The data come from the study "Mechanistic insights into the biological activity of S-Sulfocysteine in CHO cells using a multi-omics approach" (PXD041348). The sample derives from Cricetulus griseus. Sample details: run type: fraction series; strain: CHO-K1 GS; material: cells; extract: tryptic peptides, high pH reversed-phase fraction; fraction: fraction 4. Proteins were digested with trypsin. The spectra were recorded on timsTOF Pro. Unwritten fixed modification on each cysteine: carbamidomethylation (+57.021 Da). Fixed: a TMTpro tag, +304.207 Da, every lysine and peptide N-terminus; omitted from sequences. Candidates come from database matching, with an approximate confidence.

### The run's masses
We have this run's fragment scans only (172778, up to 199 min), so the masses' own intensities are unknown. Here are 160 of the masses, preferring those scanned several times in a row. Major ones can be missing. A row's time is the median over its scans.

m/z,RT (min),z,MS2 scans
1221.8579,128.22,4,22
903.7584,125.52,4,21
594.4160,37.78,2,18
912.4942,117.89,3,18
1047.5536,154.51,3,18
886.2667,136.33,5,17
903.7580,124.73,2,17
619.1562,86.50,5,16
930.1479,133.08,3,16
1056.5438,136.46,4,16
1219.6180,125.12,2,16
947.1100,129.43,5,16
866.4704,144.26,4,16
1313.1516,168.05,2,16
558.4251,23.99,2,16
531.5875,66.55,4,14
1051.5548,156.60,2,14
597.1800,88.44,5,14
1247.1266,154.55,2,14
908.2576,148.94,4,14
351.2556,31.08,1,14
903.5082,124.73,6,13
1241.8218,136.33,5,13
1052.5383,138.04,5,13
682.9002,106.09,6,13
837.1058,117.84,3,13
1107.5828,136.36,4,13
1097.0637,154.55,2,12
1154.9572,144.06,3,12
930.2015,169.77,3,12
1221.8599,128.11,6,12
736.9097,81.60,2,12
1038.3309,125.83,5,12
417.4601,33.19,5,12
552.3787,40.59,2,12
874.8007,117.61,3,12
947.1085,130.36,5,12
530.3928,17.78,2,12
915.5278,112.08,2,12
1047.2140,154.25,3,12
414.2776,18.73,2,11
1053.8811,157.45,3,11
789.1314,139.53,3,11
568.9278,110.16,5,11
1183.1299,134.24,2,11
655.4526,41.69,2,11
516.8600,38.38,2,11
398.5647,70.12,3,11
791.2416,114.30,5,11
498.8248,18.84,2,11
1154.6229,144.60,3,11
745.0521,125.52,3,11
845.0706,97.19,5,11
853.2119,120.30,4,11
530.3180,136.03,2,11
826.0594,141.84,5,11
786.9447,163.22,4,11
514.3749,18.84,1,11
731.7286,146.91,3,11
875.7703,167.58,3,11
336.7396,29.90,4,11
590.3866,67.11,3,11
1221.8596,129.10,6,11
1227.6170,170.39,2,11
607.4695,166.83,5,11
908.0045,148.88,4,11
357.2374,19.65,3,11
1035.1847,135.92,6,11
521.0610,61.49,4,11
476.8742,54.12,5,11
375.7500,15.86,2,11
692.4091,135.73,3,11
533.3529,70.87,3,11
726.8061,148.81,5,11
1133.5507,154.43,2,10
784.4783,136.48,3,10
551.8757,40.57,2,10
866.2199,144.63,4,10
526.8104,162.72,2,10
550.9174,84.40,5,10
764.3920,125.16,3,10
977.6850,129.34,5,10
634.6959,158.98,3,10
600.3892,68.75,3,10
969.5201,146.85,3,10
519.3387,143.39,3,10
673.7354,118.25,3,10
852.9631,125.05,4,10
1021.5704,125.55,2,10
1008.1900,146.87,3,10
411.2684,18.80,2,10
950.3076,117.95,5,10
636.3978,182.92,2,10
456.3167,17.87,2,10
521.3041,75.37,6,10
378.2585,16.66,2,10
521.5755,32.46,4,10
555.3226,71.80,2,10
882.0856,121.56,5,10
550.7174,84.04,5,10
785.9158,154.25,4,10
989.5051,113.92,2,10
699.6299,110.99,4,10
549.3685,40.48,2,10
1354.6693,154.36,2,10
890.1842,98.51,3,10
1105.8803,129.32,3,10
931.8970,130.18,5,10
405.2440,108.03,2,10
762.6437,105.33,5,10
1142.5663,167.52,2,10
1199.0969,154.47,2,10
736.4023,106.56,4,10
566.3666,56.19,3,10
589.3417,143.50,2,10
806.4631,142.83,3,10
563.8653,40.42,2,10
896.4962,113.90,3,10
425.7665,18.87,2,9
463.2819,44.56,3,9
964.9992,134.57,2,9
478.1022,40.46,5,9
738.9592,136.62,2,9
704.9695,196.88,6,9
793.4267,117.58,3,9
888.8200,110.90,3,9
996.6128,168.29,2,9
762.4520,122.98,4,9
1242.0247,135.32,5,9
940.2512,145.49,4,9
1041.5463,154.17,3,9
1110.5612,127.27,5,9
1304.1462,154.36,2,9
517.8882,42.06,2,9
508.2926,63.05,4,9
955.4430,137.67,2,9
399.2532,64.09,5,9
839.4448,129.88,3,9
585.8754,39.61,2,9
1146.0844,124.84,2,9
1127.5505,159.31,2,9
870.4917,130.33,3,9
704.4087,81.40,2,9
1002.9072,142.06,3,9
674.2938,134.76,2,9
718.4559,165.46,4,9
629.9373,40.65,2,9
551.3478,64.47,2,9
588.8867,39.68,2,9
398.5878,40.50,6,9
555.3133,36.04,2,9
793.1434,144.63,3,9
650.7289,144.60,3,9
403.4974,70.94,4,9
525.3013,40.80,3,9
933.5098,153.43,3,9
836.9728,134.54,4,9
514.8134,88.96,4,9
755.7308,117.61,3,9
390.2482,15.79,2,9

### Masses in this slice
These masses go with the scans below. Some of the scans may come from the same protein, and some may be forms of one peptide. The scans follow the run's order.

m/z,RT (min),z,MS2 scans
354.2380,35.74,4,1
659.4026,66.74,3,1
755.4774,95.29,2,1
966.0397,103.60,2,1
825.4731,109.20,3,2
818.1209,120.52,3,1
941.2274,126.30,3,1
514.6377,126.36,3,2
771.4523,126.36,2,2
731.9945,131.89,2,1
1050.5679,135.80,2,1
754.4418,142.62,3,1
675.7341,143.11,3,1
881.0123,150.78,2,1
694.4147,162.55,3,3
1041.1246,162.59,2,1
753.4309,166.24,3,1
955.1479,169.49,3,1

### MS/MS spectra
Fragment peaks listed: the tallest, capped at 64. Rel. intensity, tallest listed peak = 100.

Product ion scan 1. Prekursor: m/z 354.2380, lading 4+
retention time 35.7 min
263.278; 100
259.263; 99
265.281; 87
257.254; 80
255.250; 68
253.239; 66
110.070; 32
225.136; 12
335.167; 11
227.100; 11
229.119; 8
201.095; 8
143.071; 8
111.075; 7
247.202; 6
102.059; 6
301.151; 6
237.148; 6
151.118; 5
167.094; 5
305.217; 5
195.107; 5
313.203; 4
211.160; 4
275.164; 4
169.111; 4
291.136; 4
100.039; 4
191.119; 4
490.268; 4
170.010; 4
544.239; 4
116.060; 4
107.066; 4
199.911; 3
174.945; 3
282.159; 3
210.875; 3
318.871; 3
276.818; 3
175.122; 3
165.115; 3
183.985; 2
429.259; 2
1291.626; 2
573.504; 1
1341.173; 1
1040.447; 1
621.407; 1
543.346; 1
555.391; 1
Fragment annotation: nothing assigned
Best candidate: not identified

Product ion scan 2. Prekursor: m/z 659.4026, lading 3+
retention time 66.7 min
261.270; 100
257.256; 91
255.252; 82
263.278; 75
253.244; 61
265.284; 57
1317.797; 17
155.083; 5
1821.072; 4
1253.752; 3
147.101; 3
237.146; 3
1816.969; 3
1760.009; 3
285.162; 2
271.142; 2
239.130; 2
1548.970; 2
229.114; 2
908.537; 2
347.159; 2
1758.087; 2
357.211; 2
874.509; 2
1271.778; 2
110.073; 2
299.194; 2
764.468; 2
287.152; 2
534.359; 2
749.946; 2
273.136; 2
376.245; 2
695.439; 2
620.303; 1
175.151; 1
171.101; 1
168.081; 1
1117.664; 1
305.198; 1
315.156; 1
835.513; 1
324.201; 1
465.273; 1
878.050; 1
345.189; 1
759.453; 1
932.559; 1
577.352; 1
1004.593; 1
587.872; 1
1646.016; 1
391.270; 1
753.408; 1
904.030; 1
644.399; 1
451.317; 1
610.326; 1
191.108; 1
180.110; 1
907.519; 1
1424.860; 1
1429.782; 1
Fragment annotation: nothing assigned
Best candidate: no reliable match

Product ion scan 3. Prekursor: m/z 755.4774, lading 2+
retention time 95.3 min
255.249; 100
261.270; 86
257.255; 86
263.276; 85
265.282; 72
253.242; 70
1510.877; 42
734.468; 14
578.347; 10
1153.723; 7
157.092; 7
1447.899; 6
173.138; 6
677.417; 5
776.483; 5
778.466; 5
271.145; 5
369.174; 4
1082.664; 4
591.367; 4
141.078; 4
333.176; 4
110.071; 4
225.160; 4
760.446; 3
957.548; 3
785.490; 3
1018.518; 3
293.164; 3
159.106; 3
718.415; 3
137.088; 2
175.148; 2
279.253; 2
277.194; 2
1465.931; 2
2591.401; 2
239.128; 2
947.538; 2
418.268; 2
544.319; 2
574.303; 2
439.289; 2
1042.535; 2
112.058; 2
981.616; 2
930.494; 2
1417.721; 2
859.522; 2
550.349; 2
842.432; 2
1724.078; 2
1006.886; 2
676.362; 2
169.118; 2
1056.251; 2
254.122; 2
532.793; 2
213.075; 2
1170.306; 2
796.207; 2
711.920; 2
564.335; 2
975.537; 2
Fragment annotation: y4 = 734.468; b3 = 564.335; b4 = 677.417; b5 = 776.483
Best candidate: SATLVPSVK - 90%

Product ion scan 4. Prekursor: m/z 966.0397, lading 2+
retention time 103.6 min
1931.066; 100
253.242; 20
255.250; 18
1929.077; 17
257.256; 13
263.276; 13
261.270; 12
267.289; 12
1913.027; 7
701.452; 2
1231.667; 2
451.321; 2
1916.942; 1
Fragment annotation: y1 = 451.321; precursor = 1931.066
Best candidate: NNVFSCQVNIK - 60% or another sequence or form - 40%

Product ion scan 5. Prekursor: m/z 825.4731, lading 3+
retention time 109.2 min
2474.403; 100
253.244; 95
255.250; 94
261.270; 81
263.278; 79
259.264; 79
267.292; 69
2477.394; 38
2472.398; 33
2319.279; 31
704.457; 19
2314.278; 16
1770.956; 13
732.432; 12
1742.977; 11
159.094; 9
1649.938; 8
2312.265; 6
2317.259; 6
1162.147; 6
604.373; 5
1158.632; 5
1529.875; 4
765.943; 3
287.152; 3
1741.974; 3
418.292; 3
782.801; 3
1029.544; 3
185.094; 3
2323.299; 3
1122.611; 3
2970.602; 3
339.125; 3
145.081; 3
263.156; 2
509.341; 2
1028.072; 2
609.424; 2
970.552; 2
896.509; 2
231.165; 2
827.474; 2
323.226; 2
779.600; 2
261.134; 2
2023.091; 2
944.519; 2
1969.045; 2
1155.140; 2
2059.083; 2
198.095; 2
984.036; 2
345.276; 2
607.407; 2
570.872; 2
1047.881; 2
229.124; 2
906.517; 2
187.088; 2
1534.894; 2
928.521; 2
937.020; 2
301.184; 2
Fragment annotation: y3 = 607.407; y4 = 704.457; y8++ = 765.943; y10 = 1742.977; b1 = 418.292; b2 = 604.373; b3 = 732.432; b5 = 944.519; b9 = 1770.956; b11++ = 984.036; precursor = 2474.403; imm(W) = 159.094
Best candidate: LWQPDACYKPVGK - 90%

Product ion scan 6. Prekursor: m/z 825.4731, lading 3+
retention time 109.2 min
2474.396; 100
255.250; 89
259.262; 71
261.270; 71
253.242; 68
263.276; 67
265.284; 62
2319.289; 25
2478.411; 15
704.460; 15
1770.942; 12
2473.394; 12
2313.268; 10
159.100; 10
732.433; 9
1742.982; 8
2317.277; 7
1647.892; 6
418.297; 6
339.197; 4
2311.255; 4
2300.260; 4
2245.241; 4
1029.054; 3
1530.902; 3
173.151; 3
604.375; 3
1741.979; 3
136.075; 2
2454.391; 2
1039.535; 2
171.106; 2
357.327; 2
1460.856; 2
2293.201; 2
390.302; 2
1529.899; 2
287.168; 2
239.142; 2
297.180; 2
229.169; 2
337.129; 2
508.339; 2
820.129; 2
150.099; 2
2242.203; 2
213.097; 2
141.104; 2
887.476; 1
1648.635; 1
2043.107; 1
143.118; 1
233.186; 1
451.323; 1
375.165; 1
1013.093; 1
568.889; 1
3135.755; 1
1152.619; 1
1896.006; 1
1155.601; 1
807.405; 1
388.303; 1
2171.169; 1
Same precursor as scan 5 and at about the same time. Shared peaks include that scan's b1, b2, b3, b9, y4 and y10.
Fragment annotation: y1 = 451.323; y2 = 508.339; y4 = 704.460; y5++ = 568.889; y8 = 1530.902; y10 = 1742.982; y12++ = 1029.054; b1 = 418.297; b2 = 604.375; b3 = 732.433; b9 = 1770.942; a1 = 390.302; precursor = 2474.396; imm(Y) = 136.075
Best candidate: LWQPDACYKPVGK - 90%

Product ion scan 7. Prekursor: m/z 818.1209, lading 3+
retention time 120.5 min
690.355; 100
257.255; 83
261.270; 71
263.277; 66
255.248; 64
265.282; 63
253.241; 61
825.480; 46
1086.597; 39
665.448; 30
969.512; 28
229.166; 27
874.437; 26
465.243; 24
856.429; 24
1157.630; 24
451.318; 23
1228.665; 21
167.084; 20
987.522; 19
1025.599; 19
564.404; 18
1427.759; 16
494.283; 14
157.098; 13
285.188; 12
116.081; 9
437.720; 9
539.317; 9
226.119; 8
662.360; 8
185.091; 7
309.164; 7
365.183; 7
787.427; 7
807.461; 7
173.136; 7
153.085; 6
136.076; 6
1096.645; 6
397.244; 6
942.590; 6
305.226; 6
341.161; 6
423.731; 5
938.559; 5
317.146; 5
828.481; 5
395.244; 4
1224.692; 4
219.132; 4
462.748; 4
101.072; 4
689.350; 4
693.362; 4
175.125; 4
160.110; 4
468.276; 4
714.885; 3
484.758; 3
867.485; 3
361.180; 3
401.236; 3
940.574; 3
Fragment annotation: y1 = 451.318; y2 = 564.404; y3 = 665.448; y4 = 825.480; y5 = 938.559; y6 = 1025.599; y7 = 1096.645; y8 = 1224.692; b1 = 465.243; b3 = 690.355; b5 = 874.437; b6 = 987.522; b7 = 1086.597; b8 = 1157.630; b9 = 1228.665; b11 = 1427.759; y4-H2O = 807.461; b5-H2O = 856.429; b6-H2O = 969.512; a3 = 662.360; internal PS-CO = 157.098; internal PS = 185.091; internal PQ = 226.119; internal PSIV = 397.244; internal PSIVAA = 539.317; imm(Q) = 101.072
Best candidate: CPQPSIVAAQASLCTIK - 99%

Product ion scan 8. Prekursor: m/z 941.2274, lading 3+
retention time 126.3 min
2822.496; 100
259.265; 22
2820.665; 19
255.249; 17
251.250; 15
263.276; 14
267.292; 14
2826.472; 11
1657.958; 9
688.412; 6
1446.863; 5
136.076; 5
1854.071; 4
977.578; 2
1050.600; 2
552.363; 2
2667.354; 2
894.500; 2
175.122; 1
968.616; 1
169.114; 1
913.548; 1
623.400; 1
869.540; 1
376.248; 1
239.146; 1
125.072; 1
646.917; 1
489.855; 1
Fragment annotation: y2 = 552.363; y3 = 623.400; y5 = 869.540; y6 = 968.616; b7++ = 688.412; b8 = 1446.863; b10 = 1657.958; b12 = 1854.071; b14++ = 1050.600
Best candidate: QKLNPADAPNPVVFVATK - 90%

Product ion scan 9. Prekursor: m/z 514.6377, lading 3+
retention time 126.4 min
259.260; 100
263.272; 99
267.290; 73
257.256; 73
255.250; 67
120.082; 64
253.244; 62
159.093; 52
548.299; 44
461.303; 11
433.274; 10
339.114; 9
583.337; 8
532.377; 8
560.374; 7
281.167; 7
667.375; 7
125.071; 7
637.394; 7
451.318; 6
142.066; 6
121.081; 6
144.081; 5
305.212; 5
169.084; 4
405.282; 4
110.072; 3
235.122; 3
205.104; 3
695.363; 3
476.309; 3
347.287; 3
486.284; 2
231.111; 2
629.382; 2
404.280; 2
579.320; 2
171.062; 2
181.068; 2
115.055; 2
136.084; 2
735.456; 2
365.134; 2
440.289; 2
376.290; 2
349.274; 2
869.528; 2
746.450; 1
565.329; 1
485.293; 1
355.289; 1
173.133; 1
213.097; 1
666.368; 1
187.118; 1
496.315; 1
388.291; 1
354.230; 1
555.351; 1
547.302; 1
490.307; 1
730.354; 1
Fragment annotation: y1 = 451.318; y2 = 637.394; b1 = 433.274; b2 = 548.299; b3 = 695.363; a1 = 405.282; a3 = 667.375; imm(F) = 120.082; imm(W) = 159.093; intact tag = 305.212
Best candidate: QDFLPWK - 90%

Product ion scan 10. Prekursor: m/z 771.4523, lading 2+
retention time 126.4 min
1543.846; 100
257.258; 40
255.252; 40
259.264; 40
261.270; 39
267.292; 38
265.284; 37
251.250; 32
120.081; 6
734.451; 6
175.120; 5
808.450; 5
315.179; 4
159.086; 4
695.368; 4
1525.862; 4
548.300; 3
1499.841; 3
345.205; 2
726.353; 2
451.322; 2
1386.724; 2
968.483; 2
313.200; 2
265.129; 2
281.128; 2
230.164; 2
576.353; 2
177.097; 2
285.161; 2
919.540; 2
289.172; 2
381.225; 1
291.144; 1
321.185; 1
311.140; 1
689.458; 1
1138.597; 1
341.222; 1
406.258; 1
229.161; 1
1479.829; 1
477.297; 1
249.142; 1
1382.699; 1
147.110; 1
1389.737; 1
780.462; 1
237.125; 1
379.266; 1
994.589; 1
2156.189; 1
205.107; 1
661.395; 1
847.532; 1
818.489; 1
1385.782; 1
The same neutral mass as scan 9, in a different charge state and at about the same time. Shared peaks include that scan's b2, b3 and y1.
Fragment annotation: y1 = 451.322; y3 = 734.451; y4 = 847.532; b2 = 548.300; b3 = 695.368; b4 = 808.450; a4 = 780.462; imm(F) = 120.081
Best candidate: QDFLPWK - 90%

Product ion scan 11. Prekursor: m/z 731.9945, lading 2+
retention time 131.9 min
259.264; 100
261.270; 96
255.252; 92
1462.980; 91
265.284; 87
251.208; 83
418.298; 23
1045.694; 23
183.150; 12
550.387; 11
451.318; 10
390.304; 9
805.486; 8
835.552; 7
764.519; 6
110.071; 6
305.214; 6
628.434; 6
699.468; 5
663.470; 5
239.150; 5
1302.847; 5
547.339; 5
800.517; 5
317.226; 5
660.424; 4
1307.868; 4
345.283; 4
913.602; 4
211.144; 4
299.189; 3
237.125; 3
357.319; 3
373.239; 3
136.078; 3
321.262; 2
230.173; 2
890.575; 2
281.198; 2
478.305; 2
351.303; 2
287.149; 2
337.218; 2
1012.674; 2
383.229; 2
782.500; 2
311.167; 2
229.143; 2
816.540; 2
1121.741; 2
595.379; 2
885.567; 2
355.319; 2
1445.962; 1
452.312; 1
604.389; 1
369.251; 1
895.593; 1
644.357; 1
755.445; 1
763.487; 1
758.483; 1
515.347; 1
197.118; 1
Fragment annotation: y1 = 451.318; y2 = 550.387; y3 = 663.470; y4 = 764.519; y5 = 835.552; y7 = 1045.694; b1 = 418.298; b2 = 515.347; b3 = 628.434; b4 = 699.468; b5 = 800.517; b6 = 913.602; b7 = 1012.674; b5-H2O = 782.500; b6-H2O = 895.593; a1 = 390.304; precursor = 1462.980; intact tag = 305.214
Best candidate: LPLATIVK - 99%

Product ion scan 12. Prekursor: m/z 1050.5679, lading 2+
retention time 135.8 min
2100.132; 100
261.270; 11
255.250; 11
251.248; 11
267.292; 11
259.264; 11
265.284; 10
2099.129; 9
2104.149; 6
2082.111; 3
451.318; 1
Fragment annotation: y1 = 451.318; precursor = 2100.132
Best candidate: SLAMEFGPYYSVK - 60% or another sequence or form - 40%

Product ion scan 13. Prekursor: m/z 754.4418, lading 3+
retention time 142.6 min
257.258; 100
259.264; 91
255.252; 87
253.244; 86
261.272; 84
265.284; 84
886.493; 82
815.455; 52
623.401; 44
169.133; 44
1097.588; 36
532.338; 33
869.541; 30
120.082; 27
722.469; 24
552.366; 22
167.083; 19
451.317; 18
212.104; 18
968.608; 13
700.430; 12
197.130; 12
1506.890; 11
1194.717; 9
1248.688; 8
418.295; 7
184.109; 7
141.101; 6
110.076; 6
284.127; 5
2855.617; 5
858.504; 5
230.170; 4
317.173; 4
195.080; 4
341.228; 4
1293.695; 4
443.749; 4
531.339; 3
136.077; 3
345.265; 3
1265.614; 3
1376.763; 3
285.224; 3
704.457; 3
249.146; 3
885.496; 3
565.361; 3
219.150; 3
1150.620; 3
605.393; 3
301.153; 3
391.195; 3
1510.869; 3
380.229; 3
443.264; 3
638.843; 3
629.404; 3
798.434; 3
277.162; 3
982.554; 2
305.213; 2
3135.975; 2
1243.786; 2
Compared with scan 8, the neutral mass is about 560.36 Da lighter. Recurring here: scan 8's y2, y3, y5 and y6. Shifted by that mass: that scan's b8 to 886.493 (b6 here), b10 to 1097.588 (b8 here), b12 to 1293.695 (b10 here).
Fragment annotation: y1 = 451.317; y2 = 552.366; y3 = 623.401; y4 = 722.469; y5 = 869.541; y6 = 968.608; b1 = 418.295; b2 = 532.338; b4 = 700.430; b5 = 815.455; b6 = 886.493; b8 = 1097.588; b10 = 1293.695; y3-H2O = 605.393; y4-H2O = 704.457; b5-NH3 = 798.434; internal PVVF = 443.264; imm(F) = 120.082; intact tag = 305.213
Best candidate: LNPADAPNPVVFVATK - 99%

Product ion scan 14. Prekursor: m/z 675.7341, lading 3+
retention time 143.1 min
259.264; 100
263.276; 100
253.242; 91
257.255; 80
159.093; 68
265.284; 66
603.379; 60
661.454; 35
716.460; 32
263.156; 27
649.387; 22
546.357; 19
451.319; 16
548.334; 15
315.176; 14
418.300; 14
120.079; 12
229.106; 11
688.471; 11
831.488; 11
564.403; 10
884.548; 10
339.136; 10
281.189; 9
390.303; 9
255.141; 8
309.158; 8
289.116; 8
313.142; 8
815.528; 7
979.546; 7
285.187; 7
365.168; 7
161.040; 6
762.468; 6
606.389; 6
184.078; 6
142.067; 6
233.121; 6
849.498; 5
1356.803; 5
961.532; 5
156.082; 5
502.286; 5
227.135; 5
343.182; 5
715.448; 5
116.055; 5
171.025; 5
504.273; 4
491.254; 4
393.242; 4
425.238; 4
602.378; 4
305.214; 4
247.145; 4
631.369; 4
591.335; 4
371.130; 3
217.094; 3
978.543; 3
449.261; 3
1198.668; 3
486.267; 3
Fragment annotation: y1 = 451.319; y2 = 564.403; y3 = 661.454; b2 = 449.261; b3 = 548.334; b4 = 649.387; b5 = 762.468; b6 = 849.498; b7 = 978.543; b4-H2O = 631.369; b6-H2O = 831.488; intact tag = 305.214
Best candidate: GSVTLSEICLPLK - 90%

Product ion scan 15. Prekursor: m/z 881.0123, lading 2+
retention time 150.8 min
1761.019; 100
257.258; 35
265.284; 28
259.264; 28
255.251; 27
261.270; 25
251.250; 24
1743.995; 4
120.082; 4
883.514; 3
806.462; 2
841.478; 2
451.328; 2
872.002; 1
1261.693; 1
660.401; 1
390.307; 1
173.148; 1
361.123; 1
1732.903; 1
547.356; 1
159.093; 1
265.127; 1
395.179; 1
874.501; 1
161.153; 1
Fragment annotation: y1 = 451.328; y4 = 841.478; b3 = 660.401; a1 = 390.307; precursor-H2O++ = 872.002; precursor = 1761.019; imm(F) = 120.082
Best candidate: IQNFLNEFK - 90%

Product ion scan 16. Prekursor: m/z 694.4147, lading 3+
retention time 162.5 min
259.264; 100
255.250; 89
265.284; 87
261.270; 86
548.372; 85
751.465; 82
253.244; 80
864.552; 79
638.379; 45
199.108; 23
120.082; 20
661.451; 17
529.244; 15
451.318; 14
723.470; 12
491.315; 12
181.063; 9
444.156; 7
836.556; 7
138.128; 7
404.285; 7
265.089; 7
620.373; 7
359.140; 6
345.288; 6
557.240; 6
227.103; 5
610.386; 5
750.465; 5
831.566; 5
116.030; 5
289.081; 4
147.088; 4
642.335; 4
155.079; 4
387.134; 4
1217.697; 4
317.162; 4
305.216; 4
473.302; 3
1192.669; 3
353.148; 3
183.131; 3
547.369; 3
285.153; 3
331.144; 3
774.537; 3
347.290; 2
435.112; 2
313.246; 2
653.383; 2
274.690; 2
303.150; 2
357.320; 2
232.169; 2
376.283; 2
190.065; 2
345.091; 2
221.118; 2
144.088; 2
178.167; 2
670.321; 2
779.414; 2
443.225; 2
Fragment annotation: y1 = 451.318; y2 = 548.372; y2++ = 274.690; y3 = 661.451; y4 = 774.537; y5 = 831.566; y8 = 1217.697; b1 = 404.285; b2 = 491.315; b3 = 638.379; b4 = 751.465; b5 = 864.552; b2-H2O = 473.302; b3-H2O = 620.373; a1 = 376.283; a3 = 610.386; a4 = 723.470; a5 = 836.556; internal CGL = 331.144; internal PEC = 387.134; internal PECG = 444.156; internal PECGL = 557.240; internal PECGLL = 670.321; imm(F) = 120.082; intact tag = 305.216
Best candidate: VSFLIPECGLLPK - 99%

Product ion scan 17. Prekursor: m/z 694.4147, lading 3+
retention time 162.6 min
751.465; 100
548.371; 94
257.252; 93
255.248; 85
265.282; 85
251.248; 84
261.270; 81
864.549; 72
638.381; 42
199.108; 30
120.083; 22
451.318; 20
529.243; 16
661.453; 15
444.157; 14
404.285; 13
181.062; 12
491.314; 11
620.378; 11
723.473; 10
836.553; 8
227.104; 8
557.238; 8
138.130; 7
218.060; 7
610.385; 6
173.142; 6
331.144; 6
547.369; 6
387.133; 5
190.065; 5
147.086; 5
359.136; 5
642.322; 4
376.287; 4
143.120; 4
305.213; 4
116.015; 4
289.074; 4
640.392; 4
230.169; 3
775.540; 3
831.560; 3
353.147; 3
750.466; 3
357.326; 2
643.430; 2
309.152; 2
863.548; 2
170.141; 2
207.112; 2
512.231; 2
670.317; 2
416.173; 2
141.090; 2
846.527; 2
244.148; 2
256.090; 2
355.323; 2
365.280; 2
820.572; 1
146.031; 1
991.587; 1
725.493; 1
Same precursor as scan 16 and at about the same time. Shared peaks include scan 16's b2, b3, b4, b5, y1, y2, y3 and y5.
Fragment annotation: y1 = 451.318; y2 = 548.371; y3 = 661.453; y5 = 831.560; y6 = 991.587; b1 = 404.285; b2 = 491.314; b3 = 638.381; b4 = 751.465; b5 = 864.549; a1 = 376.287; a3 = 610.385; a4 = 723.473; a5 = 836.553; internal CGL = 331.144; internal PEC = 387.133; internal PECG = 444.157; internal PECGL = 557.238; internal PECGLL = 670.317; intact tag = 305.213
Best candidate: VSFLIPECGLLPK - 99%

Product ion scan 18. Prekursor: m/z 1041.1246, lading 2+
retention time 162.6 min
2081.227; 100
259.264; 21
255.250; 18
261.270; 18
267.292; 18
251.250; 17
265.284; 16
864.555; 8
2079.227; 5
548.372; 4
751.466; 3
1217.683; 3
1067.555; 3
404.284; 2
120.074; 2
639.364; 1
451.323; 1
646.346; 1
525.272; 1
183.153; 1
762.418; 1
Same neutral mass as scan 16, in a different charge state and at about the same time. Shared peaks include scan 16's b1, b4, b5, y1, y2 and y8.
Fragment annotation: y1 = 451.323; y2 = 548.372; y8 = 1217.683; b1 = 404.284; b4 = 751.466; b5 = 864.555; precursor = 2081.227
Best candidate: VSFLIPECGLLPK - 90%

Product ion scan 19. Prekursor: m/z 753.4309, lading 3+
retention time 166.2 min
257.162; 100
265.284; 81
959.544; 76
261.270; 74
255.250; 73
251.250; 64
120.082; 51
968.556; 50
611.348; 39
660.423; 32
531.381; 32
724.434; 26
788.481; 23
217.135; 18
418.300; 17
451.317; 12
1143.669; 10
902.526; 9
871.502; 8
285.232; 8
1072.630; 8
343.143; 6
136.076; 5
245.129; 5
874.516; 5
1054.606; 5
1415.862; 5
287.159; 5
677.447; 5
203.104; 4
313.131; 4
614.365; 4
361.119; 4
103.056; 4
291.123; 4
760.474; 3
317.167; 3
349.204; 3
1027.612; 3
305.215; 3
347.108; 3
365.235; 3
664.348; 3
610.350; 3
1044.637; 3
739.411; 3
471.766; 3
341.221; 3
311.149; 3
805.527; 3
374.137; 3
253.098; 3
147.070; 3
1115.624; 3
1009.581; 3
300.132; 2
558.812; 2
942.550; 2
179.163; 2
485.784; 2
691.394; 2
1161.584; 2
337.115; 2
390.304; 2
Fragment annotation: y1 = 451.317; y2 = 611.348; y3 = 724.434; y4 = 871.502; y5 = 968.556; y6 = 1115.624; b1 = 418.300; b2 = 531.381; b3 = 660.423; b4 = 788.481; b5 = 902.526; b6 = 959.544; b7 = 1072.630; b8 = 1143.669; a1 = 390.304; a7 = 1044.637; internal FP-CO = 217.135; internal FP = 245.129; internal QNG = 300.132; imm(F) = 120.082; intact tag = 305.215
Best candidate: LLEQNGLAFPFICK - 99%

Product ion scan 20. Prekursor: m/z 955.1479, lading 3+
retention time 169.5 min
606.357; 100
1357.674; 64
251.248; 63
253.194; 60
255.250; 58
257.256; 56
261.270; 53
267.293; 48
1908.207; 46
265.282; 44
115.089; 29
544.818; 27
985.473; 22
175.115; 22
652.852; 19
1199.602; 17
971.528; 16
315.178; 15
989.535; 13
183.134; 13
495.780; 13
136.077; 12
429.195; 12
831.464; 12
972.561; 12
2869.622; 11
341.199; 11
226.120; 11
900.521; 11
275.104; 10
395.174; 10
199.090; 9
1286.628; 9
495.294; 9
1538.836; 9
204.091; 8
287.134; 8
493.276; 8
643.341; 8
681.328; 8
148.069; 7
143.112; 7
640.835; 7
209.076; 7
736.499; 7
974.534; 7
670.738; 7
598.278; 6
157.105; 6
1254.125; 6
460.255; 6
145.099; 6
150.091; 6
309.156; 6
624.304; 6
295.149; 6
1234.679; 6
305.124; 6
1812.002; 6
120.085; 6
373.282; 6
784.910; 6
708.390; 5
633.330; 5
Fragment annotation: y4 = 460.255; y8 = 985.473; y10 = 1199.602; y11 = 1286.628; y12 = 1357.674; b2 = 493.276; b3 = 606.357; b5 = 831.464; b7 = 989.535; b7-H2O = 971.528; internal QSA = 287.134; internal PQSAVD = 598.278; imm(Y) = 136.077
Best candidate: GMIPQSAVDTAMASTLTNFYGDLR - 90%

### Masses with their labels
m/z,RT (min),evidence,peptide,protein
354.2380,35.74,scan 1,unknown,-
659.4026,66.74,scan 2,unknown,-
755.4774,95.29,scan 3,SATLVPSVK,Anln
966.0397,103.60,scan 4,NNVFSCQVNIK (uncertain),"Anln, if the peptide is right"
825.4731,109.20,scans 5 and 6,LWQPDACYKPVGK,Anln
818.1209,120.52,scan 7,CPQPSIVAAQASLCTIK,Rpp40
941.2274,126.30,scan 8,QKLNPADAPNPVVFVATK,Mta2
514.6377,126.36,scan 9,QDFLPWK,Mta2
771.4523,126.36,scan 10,QDFLPWK,Mta2
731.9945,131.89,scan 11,LPLATIVK,Mta2
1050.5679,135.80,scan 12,SLAMEFGPYYSVK (uncertain),"Rpp40, if the peptide is right"
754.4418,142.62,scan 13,LNPADAPNPVVFVATK,Mta2
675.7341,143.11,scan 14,GSVTLSEICLPLK,Anln
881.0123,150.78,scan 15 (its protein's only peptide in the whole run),IQNFLNEFK,CXHXorf38 (rests on one peptide)
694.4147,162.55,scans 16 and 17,VSFLIPECGLLPK,Rpp40
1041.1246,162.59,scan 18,VSFLIPECGLLPK,Rpp40
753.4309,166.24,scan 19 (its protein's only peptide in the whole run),LLEQNGLAFPFICK,Itpk1 (rests on one peptide)
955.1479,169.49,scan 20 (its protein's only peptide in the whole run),GMIPQSAVDTAMASTLTNFYGDLR,StAR-related lipid transfer protein 4 (A0A8C2M5T9) (rests on one peptide)

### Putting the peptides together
- Scans 3, 5, 6 and 14: 3 peptides of Anillin (Anln, A0A9J7JNQ8). These scans cover residues 299-307, 799-811 and 1126-1138 of its 1139 residues. Scan 4 may belong here too.
- Scans 7, 16, 17 and 18: 2 peptides of Ribonuclease P 40 subunit (Rpp40, G3GZ25). These scans cover residues 42-54 and 264-280 of its 361 residues. Scan 12 may belong here too.
- Scans 8, 9, 10, 11 and 13: 4 peptides of Metastasis-associated gene family, member 2 (Mta2, A0A061I8L9). These scans cover residues 292-298, 515-522 and 594-611 of its 668 residues.